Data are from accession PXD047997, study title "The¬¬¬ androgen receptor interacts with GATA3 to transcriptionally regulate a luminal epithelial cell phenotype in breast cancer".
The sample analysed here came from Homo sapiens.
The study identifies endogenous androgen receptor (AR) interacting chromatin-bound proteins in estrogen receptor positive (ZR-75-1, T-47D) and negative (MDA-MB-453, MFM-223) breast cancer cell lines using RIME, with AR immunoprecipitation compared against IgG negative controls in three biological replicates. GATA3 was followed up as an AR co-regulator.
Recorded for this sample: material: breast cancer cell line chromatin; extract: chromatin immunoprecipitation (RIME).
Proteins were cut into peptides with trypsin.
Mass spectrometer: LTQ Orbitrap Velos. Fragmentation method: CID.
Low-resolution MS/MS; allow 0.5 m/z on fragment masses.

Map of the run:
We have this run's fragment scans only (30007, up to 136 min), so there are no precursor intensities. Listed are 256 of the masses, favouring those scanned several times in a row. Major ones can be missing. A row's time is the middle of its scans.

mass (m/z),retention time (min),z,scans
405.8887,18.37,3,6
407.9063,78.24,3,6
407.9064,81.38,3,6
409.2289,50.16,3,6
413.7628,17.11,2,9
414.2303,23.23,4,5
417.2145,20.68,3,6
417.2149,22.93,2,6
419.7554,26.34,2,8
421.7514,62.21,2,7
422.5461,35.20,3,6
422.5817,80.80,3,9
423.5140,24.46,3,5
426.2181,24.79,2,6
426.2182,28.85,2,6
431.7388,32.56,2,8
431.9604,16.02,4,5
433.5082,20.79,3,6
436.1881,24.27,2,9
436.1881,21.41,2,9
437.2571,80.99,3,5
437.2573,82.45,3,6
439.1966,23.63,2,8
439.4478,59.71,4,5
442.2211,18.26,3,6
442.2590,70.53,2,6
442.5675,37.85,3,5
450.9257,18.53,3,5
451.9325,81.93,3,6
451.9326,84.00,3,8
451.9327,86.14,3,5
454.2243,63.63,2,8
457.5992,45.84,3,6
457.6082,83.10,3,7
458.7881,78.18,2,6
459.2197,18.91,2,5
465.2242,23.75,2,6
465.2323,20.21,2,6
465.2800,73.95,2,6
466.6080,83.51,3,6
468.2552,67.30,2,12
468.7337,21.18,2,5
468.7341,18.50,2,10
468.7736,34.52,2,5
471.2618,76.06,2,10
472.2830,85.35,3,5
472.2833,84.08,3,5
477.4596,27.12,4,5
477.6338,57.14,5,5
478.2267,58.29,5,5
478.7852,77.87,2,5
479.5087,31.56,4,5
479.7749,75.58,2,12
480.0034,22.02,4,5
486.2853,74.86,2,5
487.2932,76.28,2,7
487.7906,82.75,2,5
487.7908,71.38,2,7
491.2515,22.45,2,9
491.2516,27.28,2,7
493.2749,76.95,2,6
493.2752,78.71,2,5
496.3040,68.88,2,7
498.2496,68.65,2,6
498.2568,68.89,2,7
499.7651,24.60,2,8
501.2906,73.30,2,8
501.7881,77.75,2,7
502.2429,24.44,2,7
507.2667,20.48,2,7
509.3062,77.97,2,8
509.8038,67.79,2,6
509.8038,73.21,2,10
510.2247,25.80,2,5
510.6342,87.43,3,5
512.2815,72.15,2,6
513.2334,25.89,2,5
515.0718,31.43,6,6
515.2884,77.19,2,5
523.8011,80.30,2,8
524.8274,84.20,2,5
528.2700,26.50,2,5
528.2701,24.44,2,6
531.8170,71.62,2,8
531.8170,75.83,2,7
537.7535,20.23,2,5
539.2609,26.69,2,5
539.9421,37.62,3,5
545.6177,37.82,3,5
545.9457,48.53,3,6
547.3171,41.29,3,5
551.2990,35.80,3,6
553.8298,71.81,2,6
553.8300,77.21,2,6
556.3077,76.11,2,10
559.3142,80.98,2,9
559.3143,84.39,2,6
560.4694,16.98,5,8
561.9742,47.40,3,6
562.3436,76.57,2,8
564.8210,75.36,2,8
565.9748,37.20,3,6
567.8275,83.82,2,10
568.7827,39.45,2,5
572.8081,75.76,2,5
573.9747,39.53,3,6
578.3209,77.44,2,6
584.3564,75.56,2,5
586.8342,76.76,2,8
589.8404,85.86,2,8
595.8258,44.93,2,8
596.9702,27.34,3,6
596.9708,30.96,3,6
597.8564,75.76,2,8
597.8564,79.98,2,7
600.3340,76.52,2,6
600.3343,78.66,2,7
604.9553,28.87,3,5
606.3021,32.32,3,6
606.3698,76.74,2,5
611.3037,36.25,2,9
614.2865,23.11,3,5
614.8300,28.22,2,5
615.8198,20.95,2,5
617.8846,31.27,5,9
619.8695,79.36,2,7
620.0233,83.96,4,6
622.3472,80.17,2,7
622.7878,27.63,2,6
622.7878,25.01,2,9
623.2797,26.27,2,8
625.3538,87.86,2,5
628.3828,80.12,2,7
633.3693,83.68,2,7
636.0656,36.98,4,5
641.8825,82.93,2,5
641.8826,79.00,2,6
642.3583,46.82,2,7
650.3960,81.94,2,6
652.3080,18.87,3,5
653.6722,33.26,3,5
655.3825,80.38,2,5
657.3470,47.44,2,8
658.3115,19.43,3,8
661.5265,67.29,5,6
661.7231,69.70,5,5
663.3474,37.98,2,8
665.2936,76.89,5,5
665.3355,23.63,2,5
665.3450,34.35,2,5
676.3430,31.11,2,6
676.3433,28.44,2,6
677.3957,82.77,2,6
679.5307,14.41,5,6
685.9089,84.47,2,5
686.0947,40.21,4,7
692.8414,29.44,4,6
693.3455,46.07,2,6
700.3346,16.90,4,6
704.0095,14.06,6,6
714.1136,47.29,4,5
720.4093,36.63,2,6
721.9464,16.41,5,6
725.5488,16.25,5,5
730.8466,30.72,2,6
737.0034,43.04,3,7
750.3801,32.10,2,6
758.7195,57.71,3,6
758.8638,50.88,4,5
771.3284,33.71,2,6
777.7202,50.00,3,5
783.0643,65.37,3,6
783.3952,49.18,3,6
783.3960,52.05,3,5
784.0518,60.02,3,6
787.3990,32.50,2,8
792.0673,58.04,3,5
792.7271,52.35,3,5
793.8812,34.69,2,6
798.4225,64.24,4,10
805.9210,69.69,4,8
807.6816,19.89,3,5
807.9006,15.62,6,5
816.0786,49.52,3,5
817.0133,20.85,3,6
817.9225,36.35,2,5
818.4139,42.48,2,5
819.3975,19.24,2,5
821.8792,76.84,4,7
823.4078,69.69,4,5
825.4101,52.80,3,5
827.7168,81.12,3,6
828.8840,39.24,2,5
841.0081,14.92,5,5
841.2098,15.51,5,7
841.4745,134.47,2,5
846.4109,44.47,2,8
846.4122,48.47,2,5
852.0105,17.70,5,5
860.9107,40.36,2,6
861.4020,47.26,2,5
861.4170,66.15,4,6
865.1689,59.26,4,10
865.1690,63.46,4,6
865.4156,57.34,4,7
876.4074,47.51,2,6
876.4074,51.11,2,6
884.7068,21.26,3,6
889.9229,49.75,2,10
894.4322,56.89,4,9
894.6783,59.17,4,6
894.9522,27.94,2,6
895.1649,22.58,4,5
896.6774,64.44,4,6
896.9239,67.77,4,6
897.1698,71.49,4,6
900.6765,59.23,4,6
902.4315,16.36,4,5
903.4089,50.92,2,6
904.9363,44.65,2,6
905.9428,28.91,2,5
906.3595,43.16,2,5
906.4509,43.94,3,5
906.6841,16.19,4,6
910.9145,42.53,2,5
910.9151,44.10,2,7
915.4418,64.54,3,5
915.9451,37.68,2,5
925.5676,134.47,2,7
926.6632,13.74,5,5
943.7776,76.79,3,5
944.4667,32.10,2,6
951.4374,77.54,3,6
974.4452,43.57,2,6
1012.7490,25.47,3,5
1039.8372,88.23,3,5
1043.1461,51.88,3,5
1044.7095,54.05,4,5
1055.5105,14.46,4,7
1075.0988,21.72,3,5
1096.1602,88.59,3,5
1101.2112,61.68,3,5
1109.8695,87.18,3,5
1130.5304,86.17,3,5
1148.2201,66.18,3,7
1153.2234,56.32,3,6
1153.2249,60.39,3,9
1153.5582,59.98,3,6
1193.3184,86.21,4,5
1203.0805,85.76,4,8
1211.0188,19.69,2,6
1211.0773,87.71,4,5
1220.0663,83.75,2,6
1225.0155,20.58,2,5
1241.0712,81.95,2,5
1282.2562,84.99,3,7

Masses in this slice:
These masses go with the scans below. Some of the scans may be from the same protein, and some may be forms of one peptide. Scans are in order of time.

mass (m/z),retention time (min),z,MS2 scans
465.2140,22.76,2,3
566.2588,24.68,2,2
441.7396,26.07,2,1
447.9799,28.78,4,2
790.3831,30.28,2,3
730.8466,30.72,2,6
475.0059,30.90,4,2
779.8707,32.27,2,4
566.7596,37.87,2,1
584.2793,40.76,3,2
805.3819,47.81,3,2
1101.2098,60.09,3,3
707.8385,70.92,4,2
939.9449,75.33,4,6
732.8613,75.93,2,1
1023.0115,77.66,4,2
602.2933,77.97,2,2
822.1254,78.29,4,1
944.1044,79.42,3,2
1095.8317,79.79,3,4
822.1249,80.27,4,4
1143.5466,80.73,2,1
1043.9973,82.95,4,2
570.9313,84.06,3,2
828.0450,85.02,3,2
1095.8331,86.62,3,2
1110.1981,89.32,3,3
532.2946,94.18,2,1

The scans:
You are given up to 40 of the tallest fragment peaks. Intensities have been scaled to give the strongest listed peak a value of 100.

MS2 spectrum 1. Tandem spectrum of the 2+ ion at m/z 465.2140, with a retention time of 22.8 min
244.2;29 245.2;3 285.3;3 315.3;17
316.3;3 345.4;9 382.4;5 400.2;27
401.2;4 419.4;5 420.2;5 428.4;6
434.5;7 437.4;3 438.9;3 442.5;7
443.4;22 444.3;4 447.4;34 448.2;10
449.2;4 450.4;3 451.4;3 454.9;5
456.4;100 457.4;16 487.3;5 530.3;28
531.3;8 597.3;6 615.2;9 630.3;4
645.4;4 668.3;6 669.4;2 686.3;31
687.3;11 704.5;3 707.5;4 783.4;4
Annotation: 244.2 [y2], 345.4 [b4], 456.4 [prec-H2O 2+], 668.3 [b7-H2O], 669.4 [b7-H2O isotope], 686.3 [b7], 687.3 [b7 isotope], 783.4 [b8]
ID: SSAVDPEPQ
ID confidence: 40%

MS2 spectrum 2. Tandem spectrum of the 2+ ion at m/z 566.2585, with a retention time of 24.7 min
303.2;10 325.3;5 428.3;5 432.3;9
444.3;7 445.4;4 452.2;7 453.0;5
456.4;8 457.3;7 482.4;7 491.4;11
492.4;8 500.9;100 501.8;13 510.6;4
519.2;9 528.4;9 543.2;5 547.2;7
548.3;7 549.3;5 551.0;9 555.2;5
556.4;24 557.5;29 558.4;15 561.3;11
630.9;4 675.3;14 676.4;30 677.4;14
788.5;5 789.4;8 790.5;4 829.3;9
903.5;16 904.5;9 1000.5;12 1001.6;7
Annotation: 325.3 [b3], 428.3 [a4], 432.3 [y3], 456.4 [b4], 547.2 [y4], 557.5 [prec-H2O 2+], 676.4 [y5], 677.4 [y5 isotope], 789.4 [y6-H2O], 790.5 [y6-H2O isotope], 903.5 [y7-H2O], 904.5 [y7-H2O isotope]
ID: PINMEDQER
ID confidence: 98%

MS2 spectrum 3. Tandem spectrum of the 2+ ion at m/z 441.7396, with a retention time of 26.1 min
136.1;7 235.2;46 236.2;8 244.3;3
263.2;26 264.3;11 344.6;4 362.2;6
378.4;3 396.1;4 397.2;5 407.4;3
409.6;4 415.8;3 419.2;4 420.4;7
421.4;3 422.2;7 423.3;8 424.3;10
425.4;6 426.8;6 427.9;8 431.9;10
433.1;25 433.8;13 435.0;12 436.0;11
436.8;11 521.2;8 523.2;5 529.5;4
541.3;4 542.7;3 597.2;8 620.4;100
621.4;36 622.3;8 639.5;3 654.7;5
Annotation: 235.2 [a2], 244.3 [y2], 263.2 [b2], 362.2 [b3], 407.4 [y3], 433.1 [prec-H2O 2+], 521.2 [y4], 620.4 [y5], 621.4 [y5 isotope], 639.5 [b5]
ID: YVVNYPK
ID confidence: 90%

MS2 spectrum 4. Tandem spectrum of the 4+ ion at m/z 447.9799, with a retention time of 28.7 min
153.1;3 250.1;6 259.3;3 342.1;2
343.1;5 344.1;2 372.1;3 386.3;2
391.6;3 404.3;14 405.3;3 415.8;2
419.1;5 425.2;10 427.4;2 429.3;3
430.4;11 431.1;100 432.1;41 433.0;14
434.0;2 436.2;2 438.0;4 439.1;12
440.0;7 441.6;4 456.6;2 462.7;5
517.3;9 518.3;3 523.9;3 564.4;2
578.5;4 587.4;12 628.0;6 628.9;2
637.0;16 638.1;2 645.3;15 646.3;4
Annotation: 404.3 [y4], 405.3 [y4 isotope], 436.2 [b8 2+], 517.3 [y5], 518.3 [y5 isotope], 523.9 [y10 2+], 587.4 [b11 2+], 637.0 [b12 2+]
ID: SLKDDPSQSTNVLGEAK
ID confidence: 90%

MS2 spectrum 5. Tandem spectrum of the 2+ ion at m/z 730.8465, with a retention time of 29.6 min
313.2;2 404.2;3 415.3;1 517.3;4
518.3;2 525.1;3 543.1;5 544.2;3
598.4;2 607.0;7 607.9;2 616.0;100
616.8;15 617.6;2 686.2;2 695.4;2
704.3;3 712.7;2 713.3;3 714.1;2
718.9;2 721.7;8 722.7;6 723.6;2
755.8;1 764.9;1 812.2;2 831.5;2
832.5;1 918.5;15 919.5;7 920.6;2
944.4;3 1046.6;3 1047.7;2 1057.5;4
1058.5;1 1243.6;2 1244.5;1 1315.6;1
Annotation: 404.2 [y4], 517.3 [y5], 525.1 [b5-H2O], 543.1 [b5], 598.4 [y6-H2O], 607.0 [y12-H2O 2+], 616.0 [y12 2+], 831.5 [y8], 832.5 [y8 isotope], 918.5 [y9], 919.5 [y9 isotope], 944.4 [b9], 1046.6 [y10], 1057.5 [b10], 1058.5 [b10 isotope], 1243.6 [b12], 1244.5 [b12 isotope]
ID: DDPSQSTNVLGEAK
ID confidence: 99%

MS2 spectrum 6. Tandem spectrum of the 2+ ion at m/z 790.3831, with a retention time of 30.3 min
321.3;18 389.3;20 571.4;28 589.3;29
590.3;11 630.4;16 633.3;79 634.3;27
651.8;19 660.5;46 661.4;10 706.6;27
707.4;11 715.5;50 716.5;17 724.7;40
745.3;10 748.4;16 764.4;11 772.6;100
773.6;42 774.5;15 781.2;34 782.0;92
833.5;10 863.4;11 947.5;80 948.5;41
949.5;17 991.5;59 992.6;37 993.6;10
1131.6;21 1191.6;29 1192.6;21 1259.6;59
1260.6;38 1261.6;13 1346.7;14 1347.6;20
Annotation: 389.3 [b3], 571.4 [b5-H2O], 589.3 [b5], 590.3 [b5 isotope], 633.3 [y6], 634.3 [y6 isotope], 660.5 [y12 2+], 724.7 [b13 2+], 748.4 [y7], 781.2 [prec-H2O 2+], 947.5 [b8], 948.5 [b8 isotope], 991.5 [y9], 992.6 [y9 isotope], 1191.6 [y11], 1192.6 [y11 isotope]
ID: IFKISDQDNDGTLN
ID confidence: 85%

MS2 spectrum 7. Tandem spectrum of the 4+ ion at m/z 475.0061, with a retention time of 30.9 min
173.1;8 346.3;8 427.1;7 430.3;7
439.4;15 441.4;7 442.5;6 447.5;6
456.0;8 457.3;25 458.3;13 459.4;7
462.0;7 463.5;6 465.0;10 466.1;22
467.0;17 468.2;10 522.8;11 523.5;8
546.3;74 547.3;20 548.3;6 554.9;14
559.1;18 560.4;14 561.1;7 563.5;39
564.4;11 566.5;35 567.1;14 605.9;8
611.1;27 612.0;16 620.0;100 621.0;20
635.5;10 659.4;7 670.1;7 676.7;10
Annotation: 173.1 [a2], 430.3 [b8 2+], 563.5 [y10 2+ or b10 2+], 566.5 [y15 3+], 620.0 [y11 2+], 659.4 [b6]
ID: SLQ[+0.9840]Q[+0.9840]TVLSHEPSVKSVR
ID confidence: 35%

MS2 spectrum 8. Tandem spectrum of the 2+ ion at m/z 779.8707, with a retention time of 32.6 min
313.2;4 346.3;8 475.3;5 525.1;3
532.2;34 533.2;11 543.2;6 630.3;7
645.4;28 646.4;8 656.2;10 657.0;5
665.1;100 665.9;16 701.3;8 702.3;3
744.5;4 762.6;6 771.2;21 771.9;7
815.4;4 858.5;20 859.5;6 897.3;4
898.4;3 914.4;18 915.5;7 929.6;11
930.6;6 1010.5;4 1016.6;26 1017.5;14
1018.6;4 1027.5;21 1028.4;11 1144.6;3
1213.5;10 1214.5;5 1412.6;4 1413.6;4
Annotation: 346.3 [y3], 475.3 [y4], 525.1 [b5-H2O], 532.2 [y5], 533.2 [y5 isotope], 543.2 [b5], 630.3 [b6], 645.4 [y6], 646.4 [y6 isotope], 665.1 [y13 2+], 701.3 [b7], 702.3 [b7 isotope], 744.5 [y7], 771.2 [prec-H2O 2+], 815.4 [b8], 858.5 [y8], 859.5 [y8 isotope], 897.3 [b9-NH3], 898.4 [b9-NH3 isotope], 914.4 [b9], 915.5 [b9 isotope], 929.6 [y9], 930.6 [y9 isotope], 1010.5 [b10-NH3], 1016.6 [y10], 1017.5 [y10 isotope], 1027.5 [b10], 1028.4 [b10 isotope], 1144.6 [y11], 1213.5 [b12], 1214.5 [b12 isotope], 1412.6 [b14], 1413.6 [b14 isotope]
ID: DDPSQSANVLGEAQK
ID confidence: 99%

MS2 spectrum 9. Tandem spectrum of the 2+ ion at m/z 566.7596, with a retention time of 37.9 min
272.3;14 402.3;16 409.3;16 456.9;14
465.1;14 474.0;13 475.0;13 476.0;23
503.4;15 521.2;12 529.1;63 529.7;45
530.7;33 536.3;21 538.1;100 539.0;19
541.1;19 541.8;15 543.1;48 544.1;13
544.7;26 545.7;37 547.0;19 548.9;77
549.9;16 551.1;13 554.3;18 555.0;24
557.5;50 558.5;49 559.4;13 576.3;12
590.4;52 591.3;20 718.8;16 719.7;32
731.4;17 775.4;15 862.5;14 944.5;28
Against scan 5, this peptide measures about 328.17 Da lighter. The peaks in common include scan 5's b9. Shifted by that mass: scan 5's y8 to 503.4 (y5 here), y9 to 590.4 (y6 here).
Annotation: 402.3 [y4], 503.4 [y5], 557.5 [prec-H2O 2+], 590.4 [y6], 591.3 [y6 isotope], 731.4 [b7], 944.5 [b9]
ID: DDPSQSTNVLG
ID confidence: 99%

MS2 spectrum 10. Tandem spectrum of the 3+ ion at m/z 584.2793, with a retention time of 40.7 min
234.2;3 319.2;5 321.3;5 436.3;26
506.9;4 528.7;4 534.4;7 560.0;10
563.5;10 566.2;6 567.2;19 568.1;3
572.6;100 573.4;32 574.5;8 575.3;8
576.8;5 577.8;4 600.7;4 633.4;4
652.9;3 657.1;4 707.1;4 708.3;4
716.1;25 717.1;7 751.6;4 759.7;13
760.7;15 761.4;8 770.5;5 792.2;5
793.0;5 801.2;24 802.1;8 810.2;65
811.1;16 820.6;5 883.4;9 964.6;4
Annotation: 234.2 [y2], 319.2 [b3], 321.3 [y3], 560.0 [b10 2+], 633.4 [y6], 707.1 [b13-H2O 2+], 716.1 [b13 2+], 759.7 [b14 2+], 760.7 [b7], 801.2 [b15-H2O 2+], 810.2 [b15 2+]
ID: NGFIQSLKDDPSQSTN
ID confidence: 75%

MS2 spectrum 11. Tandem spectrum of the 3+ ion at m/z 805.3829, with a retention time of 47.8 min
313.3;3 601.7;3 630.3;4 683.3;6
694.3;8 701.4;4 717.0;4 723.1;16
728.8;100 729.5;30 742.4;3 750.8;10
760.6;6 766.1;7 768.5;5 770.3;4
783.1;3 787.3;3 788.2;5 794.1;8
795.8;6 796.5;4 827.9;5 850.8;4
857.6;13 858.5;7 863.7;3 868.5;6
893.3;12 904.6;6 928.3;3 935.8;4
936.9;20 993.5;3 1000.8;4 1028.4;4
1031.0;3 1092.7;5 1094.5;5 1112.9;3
Annotation: 630.3 [b6], 683.3 [b7-H2O], 701.4 [b7], 723.1 [y21-H2O 3+ or y21-NH3 3+], 728.8 [y21 3+], 750.8 [y14 2+], 760.6 [y7], 827.9 [b16 2+], 857.6 [y16 2+], 893.3 [y17 2+], 936.9 [y18 2+], 1000.8 [y19 2+], 1092.7 [y21 2+]
ID: DDPSQSANVLGEAQ[+0.9840]KLN[+0.9840]DSQAPK
ID confidence: 30%
Could also be: DDPSQSANVLGEAQ[+0.9840]KLNDSQ[+0.9840]APK [20%]; DDPSQSAN[+0.9840]VLGEAQKLN[+0.9840]DSQAPK [15%]; DDPSQSAN[+0.9840]VLGEAQKLNDSQ[+0.9840]APK [10%]
The doubt is over which residue is modified.

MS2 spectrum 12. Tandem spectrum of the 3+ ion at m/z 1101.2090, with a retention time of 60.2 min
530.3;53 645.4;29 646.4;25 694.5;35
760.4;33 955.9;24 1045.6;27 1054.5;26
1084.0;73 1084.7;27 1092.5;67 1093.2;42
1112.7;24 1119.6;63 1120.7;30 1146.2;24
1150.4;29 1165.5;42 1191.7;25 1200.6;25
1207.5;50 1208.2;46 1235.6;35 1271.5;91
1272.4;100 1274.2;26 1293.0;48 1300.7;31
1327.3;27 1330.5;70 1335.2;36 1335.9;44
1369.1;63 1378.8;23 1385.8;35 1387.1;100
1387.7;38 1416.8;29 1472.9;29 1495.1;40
Annotation: 530.3 [y5], 645.4 [y6], 694.5 [y13 2+], 760.4 [b7 or y7], 1092.5 [y21 2+], 1112.7 [y10-H2O], 1150.4 [y22 2+], 1207.5 [y23 2+], 1271.5 [y24 2+ or b24 2+], 1387.1 [b26 2+], 1387.7 [y13]
ID: NGFIQSLKDDPSQSANVLGEAQ[+0.9840]KLN[+0.9840]DSQAPK
ID confidence: 20%
Could also be: NGFIQSLKDDPSQSAN[+0.9840]VLGEAQKLN[+0.9840]DSQAPK [15%]; NGFIQSLKDDPSQSANVLGEAQKLN[+0.9840]DSQ[+0.9840]APK [10%]; N[+0.9840]GFIQSLKDDPSQSANVLGEAQKLN[+0.9840]DSQAPK [10%]
The doubt is over which residue is modified.

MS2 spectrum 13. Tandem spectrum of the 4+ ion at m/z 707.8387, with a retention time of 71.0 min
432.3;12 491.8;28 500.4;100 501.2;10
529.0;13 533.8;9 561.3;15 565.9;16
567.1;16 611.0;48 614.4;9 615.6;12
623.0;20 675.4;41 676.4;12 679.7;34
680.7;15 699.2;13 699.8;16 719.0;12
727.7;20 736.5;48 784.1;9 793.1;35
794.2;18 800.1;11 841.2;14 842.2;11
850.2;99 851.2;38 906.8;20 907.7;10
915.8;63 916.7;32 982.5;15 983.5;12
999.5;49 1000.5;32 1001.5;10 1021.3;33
Annotation: 432.3 [y3], 500.4 [y8 2+], 533.8 [b9 2+], 561.3 [y4], 565.9 [y9 2+], 615.6 [b10 2+], 623.0 [y10 2+], 675.4 [y5], 676.4 [y5 isotope], 679.7 [y11 2+ or b11 2+], 784.1 [b13-H2O 2+], 793.1 [b13 2+], 850.2 [b14 2+], 915.8 [b15 2+], 999.5 [y8], 1000.5 [y8 isotope], 1021.3 [b17 2+]
ID: FNKDQQSAFYEILNMPNLNEEQR
ID confidence: 99%

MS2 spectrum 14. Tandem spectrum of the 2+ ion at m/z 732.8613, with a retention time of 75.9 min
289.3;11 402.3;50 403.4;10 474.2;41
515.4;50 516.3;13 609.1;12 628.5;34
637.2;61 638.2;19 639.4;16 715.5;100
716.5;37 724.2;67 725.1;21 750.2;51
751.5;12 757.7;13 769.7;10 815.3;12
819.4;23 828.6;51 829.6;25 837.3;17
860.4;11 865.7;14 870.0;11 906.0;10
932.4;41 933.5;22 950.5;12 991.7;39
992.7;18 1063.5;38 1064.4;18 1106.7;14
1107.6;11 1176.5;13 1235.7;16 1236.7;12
Annotation: 515.4 [b5], 516.3 [b5 isotope], 628.5 [b6], 715.5 [b7], 716.5 [b7 isotope], 724.2 [prec-H2O 2+], 750.2 [y6], 819.4 [y7-H2O], 837.3 [y7], 950.5 [y8], 1106.7 [y9], 1107.6 [y9 isotope], 1235.7 [y10], 1236.7 [y10 isotope]
ID: DGGERISMPLDFK
ID confidence: 90%

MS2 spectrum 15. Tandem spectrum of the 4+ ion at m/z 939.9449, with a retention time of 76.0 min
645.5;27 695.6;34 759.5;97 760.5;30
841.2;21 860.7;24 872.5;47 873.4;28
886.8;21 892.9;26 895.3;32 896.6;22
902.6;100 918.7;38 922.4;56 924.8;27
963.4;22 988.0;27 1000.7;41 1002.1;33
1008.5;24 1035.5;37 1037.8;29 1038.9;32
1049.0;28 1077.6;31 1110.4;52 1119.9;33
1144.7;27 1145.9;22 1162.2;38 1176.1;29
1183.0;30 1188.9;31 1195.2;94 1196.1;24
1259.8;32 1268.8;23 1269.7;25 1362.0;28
Annotation: 922.4 [y18 2+], 1035.5 [b20 2+], 1183.0 [b23-H2O 2+]
ID: QPGDGM[+15.9949]SFLNFSGTEELSVGLLSNSGAGMNPRTQNK
ID confidence: 35%

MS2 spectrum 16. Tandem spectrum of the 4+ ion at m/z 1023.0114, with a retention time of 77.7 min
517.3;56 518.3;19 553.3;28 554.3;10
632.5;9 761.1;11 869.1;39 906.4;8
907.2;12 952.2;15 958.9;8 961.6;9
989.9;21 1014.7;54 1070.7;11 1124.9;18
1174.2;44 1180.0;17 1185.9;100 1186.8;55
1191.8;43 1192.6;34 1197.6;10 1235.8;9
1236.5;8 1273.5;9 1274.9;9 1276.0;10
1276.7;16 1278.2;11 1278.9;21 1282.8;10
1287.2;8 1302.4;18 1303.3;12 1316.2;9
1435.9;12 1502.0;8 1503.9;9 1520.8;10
Annotation: 517.3 [y5], 518.3 [y5 isotope], 553.3 [b5-H2O], 632.5 [y6], 761.1 [y14 2+], 1236.5 [b10], 1520.8 [y14]
ID: EQQNAFYEILHLPNLTEEQRNGFIQSLKDDPSVSK as its M+1 isotope
ID confidence: 35%

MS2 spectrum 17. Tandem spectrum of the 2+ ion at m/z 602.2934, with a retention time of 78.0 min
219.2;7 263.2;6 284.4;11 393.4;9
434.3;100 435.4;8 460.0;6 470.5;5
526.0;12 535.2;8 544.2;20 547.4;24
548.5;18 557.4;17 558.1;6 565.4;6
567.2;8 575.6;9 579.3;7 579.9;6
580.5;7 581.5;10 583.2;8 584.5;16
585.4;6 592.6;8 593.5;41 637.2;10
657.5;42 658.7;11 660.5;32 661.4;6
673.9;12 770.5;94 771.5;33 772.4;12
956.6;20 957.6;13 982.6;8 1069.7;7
Annotation: 434.3 [y3], 435.4 [y3 isotope], 544.2 [b5], 547.4 [y4], 593.5 [prec-H2O 2+], 657.5 [b6], 658.7 [b6 isotope], 660.5 [y5], 661.4 [y5 isotope], 770.5 [b7], 771.5 [b7 isotope], 956.6 [b8], 957.6 [b8 isotope]
ID: GWGDQLIWTQ
ID confidence: 75%

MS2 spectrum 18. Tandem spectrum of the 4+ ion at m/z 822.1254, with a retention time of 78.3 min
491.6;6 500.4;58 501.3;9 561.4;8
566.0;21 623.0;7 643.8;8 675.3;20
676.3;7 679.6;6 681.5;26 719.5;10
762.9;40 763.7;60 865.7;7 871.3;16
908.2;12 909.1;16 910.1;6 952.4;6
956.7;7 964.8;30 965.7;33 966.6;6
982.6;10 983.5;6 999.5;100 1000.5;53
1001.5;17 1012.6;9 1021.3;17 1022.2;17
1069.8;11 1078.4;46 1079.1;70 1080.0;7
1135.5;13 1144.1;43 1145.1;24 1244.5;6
Annotation: 500.4 [y8 2+], 561.4 [y4], 566.0 [y9 2+], 623.0 [y10 2+], 675.3 [y5], 679.6 [y11 2+], 908.2 [b15 2+], 964.8 [b16 2+], 999.5 [y8], 1000.5 [y8 isotope], 1012.6 [b17-H2O 2+], 1021.3 [b17 2+], 1078.4 [b18 2+], 1144.1 [b19 2+], 1244.5 [y10]
ID: ADNNFNKEQQ[+0.9840]N[+0.9840]AFYEILNMPNLNEEQR
ID confidence: 10%
Could also be: ADNNFNKEQ[+0.9840]QN[+0.9840]AFYEILNMPNLNEEQR [10%]; ADN[+0.9840]NFNKEQQN[+0.9840]AFYEILNMPNLNEEQR [5%]; ADNN[+0.9840]FNKEQQN[+0.9840]AFYEILNMPNLNEEQR [5%]
The doubt is over which residue is modified.

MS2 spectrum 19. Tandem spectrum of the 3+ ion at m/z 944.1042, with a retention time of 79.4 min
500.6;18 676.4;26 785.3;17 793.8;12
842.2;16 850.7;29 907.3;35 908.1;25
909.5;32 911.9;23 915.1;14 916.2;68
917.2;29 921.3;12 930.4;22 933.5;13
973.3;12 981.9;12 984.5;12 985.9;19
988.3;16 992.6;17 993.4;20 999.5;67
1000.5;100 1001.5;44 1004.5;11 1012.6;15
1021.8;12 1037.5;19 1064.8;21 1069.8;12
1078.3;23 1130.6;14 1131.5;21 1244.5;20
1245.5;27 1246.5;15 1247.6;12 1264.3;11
Annotation: 676.4 [y5], 793.8 [b13 2+], 850.7 [b14 2+], 907.3 [b15-H2O 2+ or b15-NH3 2+], 916.2 [b15 2+], 1000.5 [y8], 1001.5 [y8 isotope], 1012.6 [b17-H2O 2+], 1021.8 [b17 2+], 1078.3 [b18 2+], 1131.5 [y9], 1245.5 [y10], 1246.5 [y10 isotope]
ID: FN[+0.9840]KDQQSAFYEILNMPNLN[+0.9840]EEQR
ID confidence: 15%
Could also be: FN[+0.9840]KDQQSAFYEILNMPNLNEEQ[+0.9840]R [10%]; FNKDQ[+0.9840]QSAFYEILNMPNLN[+0.9840]EEQR [5%]; FNKDQQ[+0.9840]SAFYEILNMPNLN[+0.9840]EEQR [5%]
The doubt is over which residue is modified.

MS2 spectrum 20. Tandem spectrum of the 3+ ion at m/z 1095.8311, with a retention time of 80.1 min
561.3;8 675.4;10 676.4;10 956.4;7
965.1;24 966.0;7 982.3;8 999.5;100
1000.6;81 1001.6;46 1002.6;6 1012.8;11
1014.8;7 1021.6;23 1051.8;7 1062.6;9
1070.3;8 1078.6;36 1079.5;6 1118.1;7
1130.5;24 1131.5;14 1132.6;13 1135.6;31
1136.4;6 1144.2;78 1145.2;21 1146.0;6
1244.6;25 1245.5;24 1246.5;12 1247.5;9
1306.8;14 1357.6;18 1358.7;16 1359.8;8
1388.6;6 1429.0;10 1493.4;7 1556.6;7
Annotation: 561.3 [y4], 675.4 [y5], 965.1 [b16 2+], 999.5 [y8], 1000.6 [y8 isotope], 1021.6 [b17 2+], 1062.6 [b9], 1078.6 [b18 2+], 1130.5 [y9], 1131.5 [y9 isotope], 1144.2 [b19 2+], 1244.6 [y10], 1245.5 [y10 isotope], 1357.6 [y11], 1358.7 [y11 isotope], 1493.4 [y24 2+], 1556.6 [b26 2+]
ID: ADNNFNKEQ[+0.9840]QN[+0.9840]AFYEILNMPNLNEEQR
ID confidence: 15%
Could also be: ADNN[+0.9840]FNKEQQN[+0.9840]AFYEILNMPNLNEEQR [10%]; ADNNFN[+0.9840]KEQQN[+0.9840]AFYEILNMPNLNEEQR [10%]; ADN[+0.9840]NFNKEQQN[+0.9840]AFYEILNMPNLNEEQR [5%]
The doubt is over which residue is modified.

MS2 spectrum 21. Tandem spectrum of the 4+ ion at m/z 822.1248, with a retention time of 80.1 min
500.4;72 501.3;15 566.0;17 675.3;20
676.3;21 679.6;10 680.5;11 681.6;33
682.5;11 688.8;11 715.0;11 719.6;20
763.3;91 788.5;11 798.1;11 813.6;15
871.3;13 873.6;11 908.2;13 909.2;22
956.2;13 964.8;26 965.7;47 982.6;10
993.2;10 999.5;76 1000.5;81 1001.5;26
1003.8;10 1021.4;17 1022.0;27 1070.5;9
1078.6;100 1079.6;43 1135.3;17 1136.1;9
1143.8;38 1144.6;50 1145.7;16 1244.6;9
Annotation: 500.4 [y8 2+], 566.0 [y9 2+], 675.3 [y5], 676.3 [b6], 679.6 [y11 2+], 688.8 [b12 2+], 788.5 [y6], 964.8 [b16 2+], 999.5 [y8], 1021.4 [b17 2+], 1078.6 [b18 2+], 1143.8 [b19 2+], 1244.6 [y10]
ID: ADNNFNKEQQ[+0.9840]N[+0.9840]AFYEILNMPNLNEEQR
ID confidence: 15%
Could also be: ADNNFNKEQ[+0.9840]QN[+0.9840]AFYEILNMPNLNEEQR [15%]; ADNNFNKEQ[+0.9840]Q[+0.9840]NAFYEILNMPNLNEEQR [5%]; ADN[+0.9840]NFNKEQQN[+0.9840]AFYEILNMPNLNEEQR [5%]
The doubt is over which residue is modified.

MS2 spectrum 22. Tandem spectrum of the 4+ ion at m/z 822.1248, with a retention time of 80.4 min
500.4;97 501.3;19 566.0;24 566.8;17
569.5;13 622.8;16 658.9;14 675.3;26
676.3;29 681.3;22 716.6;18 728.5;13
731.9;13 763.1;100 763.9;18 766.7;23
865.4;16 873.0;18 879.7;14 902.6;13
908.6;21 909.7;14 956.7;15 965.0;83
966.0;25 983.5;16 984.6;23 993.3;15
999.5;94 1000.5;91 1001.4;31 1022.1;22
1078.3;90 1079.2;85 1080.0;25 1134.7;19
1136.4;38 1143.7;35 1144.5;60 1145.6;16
Annotation: 500.4 [y8 2+], 566.0 [y9 2+], 622.8 [y10 2+], 675.3 [y5], 676.3 [b6], 902.6 [y7], 908.6 [b15 2+], 965.0 [b16 2+], 999.5 [y8], 1078.3 [b18 2+]
ID: ADNNFNKEQQ[+0.9840]N[+0.9840]AFYEILNMPNLNEEQR
ID confidence: 10%
Could also be: ADNNFNKEQ[+0.9840]QN[+0.9840]AFYEILNMPNLNEEQR [10%]; ADN[+0.9840]NFNKEQQN[+0.9840]AFYEILNMPNLNEEQR [5%]; ADNN[+0.9840]FNKEQQN[+0.9840]AFYEILNMPNLNEEQR [5%]
The doubt is over which residue is modified.

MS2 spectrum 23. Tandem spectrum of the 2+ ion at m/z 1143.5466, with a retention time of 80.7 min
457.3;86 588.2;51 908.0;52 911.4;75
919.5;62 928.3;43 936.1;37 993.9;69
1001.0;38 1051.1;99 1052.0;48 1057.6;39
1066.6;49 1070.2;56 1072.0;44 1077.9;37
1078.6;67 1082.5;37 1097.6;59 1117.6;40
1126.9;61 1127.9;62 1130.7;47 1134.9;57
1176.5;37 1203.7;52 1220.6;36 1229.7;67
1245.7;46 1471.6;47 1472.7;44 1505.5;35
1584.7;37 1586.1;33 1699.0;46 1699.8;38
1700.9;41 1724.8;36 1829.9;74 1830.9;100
Annotation: 457.3 [y4], 588.2 [y5], 919.5 [b8], 1057.6 [y9], 1066.6 [b9], 1070.2 [y18 2+], 1134.9 [prec-H2O 2+], 1220.6 [y10], 1229.7 [b10], 1471.6 [b12], 1472.7 [b12 isotope], 1584.7 [b13], 1699.0 [b14], 1829.9 [b15], 1830.9 [b15 isotope]
ID: FNKDQQSAFYEILNMPNLN
ID confidence: 99%

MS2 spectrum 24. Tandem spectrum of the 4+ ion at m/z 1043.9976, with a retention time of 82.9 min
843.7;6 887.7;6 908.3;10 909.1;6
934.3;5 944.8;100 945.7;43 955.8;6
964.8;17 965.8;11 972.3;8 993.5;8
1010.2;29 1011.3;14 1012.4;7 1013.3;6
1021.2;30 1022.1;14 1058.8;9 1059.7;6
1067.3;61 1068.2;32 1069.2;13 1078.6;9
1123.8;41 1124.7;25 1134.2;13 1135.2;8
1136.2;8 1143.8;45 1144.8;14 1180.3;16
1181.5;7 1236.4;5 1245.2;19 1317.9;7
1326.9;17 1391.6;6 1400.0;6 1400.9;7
Annotation: -
ID: unidentified

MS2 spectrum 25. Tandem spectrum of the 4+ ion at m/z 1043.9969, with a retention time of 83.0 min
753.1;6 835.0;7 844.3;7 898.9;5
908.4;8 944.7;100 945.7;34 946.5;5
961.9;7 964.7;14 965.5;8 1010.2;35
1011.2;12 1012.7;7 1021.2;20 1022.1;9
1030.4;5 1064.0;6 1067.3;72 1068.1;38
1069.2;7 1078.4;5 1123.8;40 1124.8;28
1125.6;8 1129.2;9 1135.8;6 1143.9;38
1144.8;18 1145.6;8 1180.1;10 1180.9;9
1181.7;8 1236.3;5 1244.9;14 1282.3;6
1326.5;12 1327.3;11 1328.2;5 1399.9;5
Annotation: 944.7 [y16 2+], 964.7 [b16 2+], 1010.2 [y17 2+], 1021.2 [b17 2+], 1067.3 [y18 2+], 1123.8 [y19 2+ or y28 3+], 1143.9 [b19 2+], 1180.1 [y20 2+], 1244.9 [y21 2+], 1326.5 [y22 2+], 1399.9 [y23 2+]
ID: ADN[+0.9840]NFNKEQQNAFYEILNMPNLNEEQRN[+0.9840]GFIQSLK
ID confidence: 10%
Could also be: ADNN[+0.9840]FNKEQQNAFYEILNMPNLNEEQRN[+0.9840]GFIQSLK [10%]; ADNNFNKEQQN[+0.9840]AFYEILNMPNLNEEQRN[+0.9840]GFIQSLK [10%]; ADNNFN[+0.9840]KEQQNAFYEILNMPNLNEEQRN[+0.9840]GFIQSLK [10%]
The doubt is over which residue is modified.

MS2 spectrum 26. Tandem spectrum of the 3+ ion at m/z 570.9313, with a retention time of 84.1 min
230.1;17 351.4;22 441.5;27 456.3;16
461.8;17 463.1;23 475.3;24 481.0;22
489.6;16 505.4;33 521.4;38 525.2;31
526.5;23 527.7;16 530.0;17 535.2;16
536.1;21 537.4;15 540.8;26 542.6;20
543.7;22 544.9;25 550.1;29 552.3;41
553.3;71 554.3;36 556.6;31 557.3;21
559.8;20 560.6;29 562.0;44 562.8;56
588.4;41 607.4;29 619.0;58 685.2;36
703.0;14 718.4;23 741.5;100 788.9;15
Annotation: 230.1 [y2], 441.5 [b7 2+], 475.3 [y4], 553.3 [b9-H2O 2+ or b5-H2O], 588.4 [y5], 619.0 [b10 2+], 718.4 [b6], 741.5 [b12 2+]
ID: EQQNAFYEILNMPN
ID confidence: 80%

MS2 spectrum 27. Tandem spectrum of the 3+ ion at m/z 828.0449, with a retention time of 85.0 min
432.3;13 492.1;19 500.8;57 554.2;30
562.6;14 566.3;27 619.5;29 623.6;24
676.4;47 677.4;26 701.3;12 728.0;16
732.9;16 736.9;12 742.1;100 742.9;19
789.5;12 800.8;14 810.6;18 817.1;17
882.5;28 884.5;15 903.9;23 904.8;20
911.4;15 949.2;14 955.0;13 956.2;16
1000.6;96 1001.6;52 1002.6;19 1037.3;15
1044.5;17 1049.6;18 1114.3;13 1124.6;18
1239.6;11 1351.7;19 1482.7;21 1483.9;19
Annotation: 432.3 [y3], 500.8 [y8 2+], 566.3 [y9 2+], 619.5 [b10 2+], 623.6 [y10 2+], 676.4 [y5 or b11 2+], 701.3 [b6-H2O], 732.9 [b12-H2O 2+], 742.1 [b12 2+], 789.5 [y6], 800.8 [y13 2+], 882.5 [y14 2+ or b7], 903.9 [b15 2+], 956.2 [y15 2+], 1000.6 [y8], 1001.6 [y8 isotope], 1124.6 [b9], 1351.7 [b11], 1482.7 [b12]
ID: EQQN[+0.9840]AFYEILNMPNLN[+0.9840]EEQR
ID confidence: 30%
Could also be: EQQNAFYEILN[+0.9840]MPNLN[+0.9840]EEQR [25%]; EQ[+0.9840]QNAFYEILNMPNLN[+0.9840]EEQR [15%]; EQQ[+0.9840]NAFYEILNMPNLN[+0.9840]EEQR [15%]
The doubt is over which residue is modified.

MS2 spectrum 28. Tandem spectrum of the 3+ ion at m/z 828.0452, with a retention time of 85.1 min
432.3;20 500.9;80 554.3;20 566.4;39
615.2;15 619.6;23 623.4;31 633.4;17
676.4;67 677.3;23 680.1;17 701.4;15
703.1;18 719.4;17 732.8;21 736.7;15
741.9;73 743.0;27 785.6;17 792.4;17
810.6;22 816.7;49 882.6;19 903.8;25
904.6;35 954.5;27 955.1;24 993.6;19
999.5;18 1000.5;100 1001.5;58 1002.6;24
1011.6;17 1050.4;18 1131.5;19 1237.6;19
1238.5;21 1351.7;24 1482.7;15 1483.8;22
Annotation: 432.3 [y3], 500.9 [y8 2+], 554.3 [b5-H2O], 566.4 [y9 2+], 619.6 [b10 2+], 623.4 [y10 2+], 676.4 [y5 or b11 2+], 680.1 [y11 2+], 701.4 [b6-H2O], 719.4 [b6], 732.8 [b12-H2O 2+], 736.7 [y12 2+], 741.9 [b12 2+], 882.6 [y14 2+ or b7], 903.8 [b15 2+], 1000.5 [y8], 1001.5 [y8 isotope], 1011.6 [b8], 1131.5 [y9], 1237.6 [b10], 1351.7 [b11], 1482.7 [b12]
ID: EQQN[+0.9840]AFYEILNMPNLN[+0.9840]EEQR
ID confidence: 35%
Could also be: EQ[+0.9840]QNAFYEILNMPNLN[+0.9840]EEQR [15%]; EQQ[+0.9840]NAFYEILNMPNLN[+0.9840]EEQR [15%]; EQQN[+0.9840]AFYEILNMPN[+0.9840]LNEEQR [10%]
The doubt is over which residue is modified.

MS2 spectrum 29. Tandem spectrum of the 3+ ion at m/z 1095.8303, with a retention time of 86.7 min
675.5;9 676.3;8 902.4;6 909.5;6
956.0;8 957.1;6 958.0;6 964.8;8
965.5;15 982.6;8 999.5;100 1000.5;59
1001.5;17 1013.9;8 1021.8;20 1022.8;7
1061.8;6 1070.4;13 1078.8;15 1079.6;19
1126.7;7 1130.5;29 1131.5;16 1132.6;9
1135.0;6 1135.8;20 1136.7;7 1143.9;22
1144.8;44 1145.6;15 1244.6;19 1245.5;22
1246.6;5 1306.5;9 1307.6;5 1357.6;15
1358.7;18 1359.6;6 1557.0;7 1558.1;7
Annotation: 675.5 [y5], 902.4 [y7], 964.8 [b16 2+], 999.5 [y8], 1000.5 [y8 isotope], 1021.8 [b17 2+], 1078.8 [b18 2+], 1130.5 [y9], 1131.5 [y9 isotope], 1135.0 [b19-H2O 2+], 1143.9 [b19 2+], 1244.6 [y10], 1306.5 [b22 2+], 1357.6 [y11], 1358.7 [b12-H2O]
ID: ADNNFNKEQQ[+0.9840]N[+0.9840]AFYEILNMPNLNEEQR
ID confidence: 10%
Could also be: ADNNFNKEQ[+0.9840]QN[+0.9840]AFYEILNMPNLNEEQR [5%]; ADNNFNKEQQN[+0.9840]AFYEILN[+0.9840]MPNLNEEQR [5%]; ADN[+0.9840]N[+0.9840]FNKEQQNAFYEILNMPNLNEEQR [5%]
The doubt is over which residue is modified.

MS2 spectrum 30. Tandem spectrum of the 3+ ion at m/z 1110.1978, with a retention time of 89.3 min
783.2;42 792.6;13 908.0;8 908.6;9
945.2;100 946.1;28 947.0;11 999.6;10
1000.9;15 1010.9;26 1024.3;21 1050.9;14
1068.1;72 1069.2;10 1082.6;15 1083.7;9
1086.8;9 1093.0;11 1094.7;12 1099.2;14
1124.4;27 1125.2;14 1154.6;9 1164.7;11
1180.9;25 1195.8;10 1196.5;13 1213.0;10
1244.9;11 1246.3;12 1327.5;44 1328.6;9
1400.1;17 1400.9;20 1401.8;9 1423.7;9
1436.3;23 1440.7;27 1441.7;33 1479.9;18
Annotation: 783.2 [y13 2+], 792.6 [y7], 945.2 [y16 2+], 1010.9 [y17 2+], 1082.6 [b9], 1083.7 [b9 isotope], 1124.4 [y19 2+], 1180.9 [y20 2+], 1195.8 [b10], 1423.7 [b12-NH3], 1440.7 [b12]
ID: DQQSAFYEILNMPNLN[+0.9840]EEQRN[+0.9840]GFIQSLK
ID confidence: 25%
Could also be: DQQSAFYEILNMPNLNEEQRN[+0.9840]GFIQ[+0.9840]SLK [20%]; DQQSAFYEILNMPNLNEEQ[+0.9840]RN[+0.9840]GFIQSLK [15%]; DQQSAFYEILNMPN[+0.9840]LNEEQRN[+0.9840]GFIQSLK [15%]
The doubt is over which residue is modified.

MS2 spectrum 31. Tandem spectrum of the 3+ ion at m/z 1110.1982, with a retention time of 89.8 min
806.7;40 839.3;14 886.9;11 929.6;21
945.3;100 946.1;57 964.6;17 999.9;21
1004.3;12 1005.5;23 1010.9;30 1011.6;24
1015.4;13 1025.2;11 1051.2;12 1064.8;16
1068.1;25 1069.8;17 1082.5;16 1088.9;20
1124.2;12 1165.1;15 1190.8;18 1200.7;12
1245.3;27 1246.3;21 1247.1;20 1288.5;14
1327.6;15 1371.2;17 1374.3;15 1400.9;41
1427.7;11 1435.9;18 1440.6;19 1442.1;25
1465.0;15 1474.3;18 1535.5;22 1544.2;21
Annotation: 839.3 [y14 2+], 945.3 [y16 2+], 1010.9 [y17 2+], 1082.5 [b9], 1124.2 [y19 2+], 1245.3 [y21 2+], 1371.2 [b23 2+], 1427.7 [b24 2+], 1435.9 [y24 2+], 1440.6 [b12], 1535.5 [b26 2+]
ID: DQQSAFYEILNMPNLNEEQ[+0.9840]RN[+0.9840]GFIQSLK
ID confidence: 25%
Could also be: DQQSAFYEILNMPNLN[+0.9840]EEQRN[+0.9840]GFIQSLK [25%]; DQQSAFYEILNMPN[+0.9840]LNEEQRN[+0.9840]GFIQSLK [20%]
The doubt is over which residue is modified.

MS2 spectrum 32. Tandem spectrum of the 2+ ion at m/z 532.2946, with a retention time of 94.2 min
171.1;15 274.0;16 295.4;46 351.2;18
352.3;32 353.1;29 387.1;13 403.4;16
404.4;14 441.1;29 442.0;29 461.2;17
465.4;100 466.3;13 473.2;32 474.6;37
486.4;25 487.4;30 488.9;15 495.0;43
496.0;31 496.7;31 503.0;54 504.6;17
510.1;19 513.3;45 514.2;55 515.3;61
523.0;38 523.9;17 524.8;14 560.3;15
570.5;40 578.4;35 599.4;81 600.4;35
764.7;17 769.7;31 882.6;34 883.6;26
Annotation: 171.1 [b2], 295.4 [y2], 465.4 [y4], 466.3 [y4 isotope], 486.4 [b4], 578.4 [y5], 599.4 [b5], 600.4 [b5 isotope], 764.7 [y6], 769.7 [b7], 882.6 [b8]
ID: GLEWIGIIY
ID confidence: 99%

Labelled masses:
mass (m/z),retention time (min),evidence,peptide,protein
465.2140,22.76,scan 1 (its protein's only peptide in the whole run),SSAVDPEPQ (only a guess),"HP1BP3, if the peptide is right (rests on one peptide)"
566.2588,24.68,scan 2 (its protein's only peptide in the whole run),PINMEDQER,JUNB (rests on one peptide)
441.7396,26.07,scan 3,YVVNYPK,TARDBP
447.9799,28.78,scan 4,SLKDDPSQSTNVLGEAK,"spa of Staphylococcus aureus, a contaminant"
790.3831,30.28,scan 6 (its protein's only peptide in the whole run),IFKISDQDNDGTLN,RHOT1 (rests on one peptide)
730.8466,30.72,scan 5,DDPSQSTNVLGEAK,"spa of Staphylococcus aureus, a contaminant"
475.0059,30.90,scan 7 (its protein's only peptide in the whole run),SLQ[+0.9840]Q[+0.9840]TVLSHEPSVKSVR (only a guess),"SYNE1, if the peptide is right (rests on one peptide)"
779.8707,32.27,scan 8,DDPSQSANVLGEAQK,"spa of Staphylococcus aureus, a contaminant"
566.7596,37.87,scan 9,DDPSQSTNVLG,"spa of Staphylococcus aureus, a contaminant"
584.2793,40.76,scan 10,NGFIQSLKDDPSQSTN (uncertain),"spa of Staphylococcus aureus, a contaminant, if the peptide is right"
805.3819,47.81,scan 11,DDPSQSANVLGEAQ[+0.9840]KLN[+0.9840]DSQAPK (only a guess),"spa of Staphylococcus aureus, a contaminant, if the peptide is right"
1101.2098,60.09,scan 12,NGFIQSLKDDPSQSANVLGEAQ[+0.9840]KLN[+0.9840]DSQAPK (only a guess),"spa of Staphylococcus aureus, a contaminant, if the peptide is right"
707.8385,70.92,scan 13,FNKDQQSAFYEILNMPNLNEEQR,"spa of Staphylococcus aureus, a contaminant"
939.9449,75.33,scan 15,QPGDGM[+15.9949]SFLNFSGTEELSVGLLSNSGAGMNPRTQNK (only a guess),-
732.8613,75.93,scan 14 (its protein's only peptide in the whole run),DGGERISMPLDFK,MAP3K11 (rests on one peptide)
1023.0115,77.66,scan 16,EQQNAFYEILHLPNLTEEQRNGFIQSLKDDPSVSK as its M+1 isotope (only a guess),"spa of Staphylococcus aureus, a contaminant, if the peptide is right"
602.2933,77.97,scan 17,GWGDQLIWTQ (uncertain),"AGR2, if the peptide is right"
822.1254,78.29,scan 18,ADNNFNKEQQ[+0.9840]N[+0.9840]AFYEILNMPNLNEEQR (only a guess),"spa of Staphylococcus aureus, a contaminant, if the peptide is right"
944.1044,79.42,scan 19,FN[+0.9840]KDQQSAFYEILNMPNLN[+0.9840]EEQR (only a guess),"spa of Staphylococcus aureus, a contaminant, if the peptide is right"
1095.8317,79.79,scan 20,ADNNFNKEQ[+0.9840]QN[+0.9840]AFYEILNMPNLNEEQR (only a guess),"spa of Staphylococcus aureus, a contaminant, if the peptide is right"
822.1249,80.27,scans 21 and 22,ADNNFNKEQQ[+0.9840]N[+0.9840]AFYEILNMPNLNEEQR (only a guess),"spa of Staphylococcus aureus, a contaminant, if the peptide is right"
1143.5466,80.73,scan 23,FNKDQQSAFYEILNMPNLN,"spa of Staphylococcus aureus, a contaminant"
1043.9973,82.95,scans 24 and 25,ADN[+0.9840]NFNKEQQNAFYEILNMPNLNEEQRN[+0.9840]GFIQSLK (only a guess),"spa of Staphylococcus aureus, a contaminant, if the peptide is right"
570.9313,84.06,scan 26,EQQNAFYEILNMPN (uncertain),"spa of Staphylococcus aureus, a contaminant, if the peptide is right"
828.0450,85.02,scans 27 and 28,EQQN[+0.9840]AFYEILNMPNLN[+0.9840]EEQR (only a guess),"spa of Staphylococcus aureus, a contaminant, if the peptide is right"
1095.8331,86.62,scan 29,ADNNFNKEQQ[+0.9840]N[+0.9840]AFYEILNMPNLNEEQR (only a guess),"spa of Staphylococcus aureus, a contaminant, if the peptide is right"
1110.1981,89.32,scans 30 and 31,DQQSAFYEILNMPNLNEEQ[+0.9840]RN[+0.9840]GFIQSLK (only a guess),"spa of Staphylococcus aureus, a contaminant, if the peptide is right"
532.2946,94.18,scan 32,GLEWIGIIY,-

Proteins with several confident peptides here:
- Scans 4, 5, 8, 9, 13 and 23: 6 peptides of Immunoglobulin G-binding protein A (spa, P38507, Staphylococcus aureus), a common contaminant. These scans cover residues 70-84, 100-122 and 128-144 of its 508 residues. Scans 10, 11, 12, 16, 18, 19, 20, 21, 22, 25, 26, 27, 28, 29, 30 and 31 may belong here too.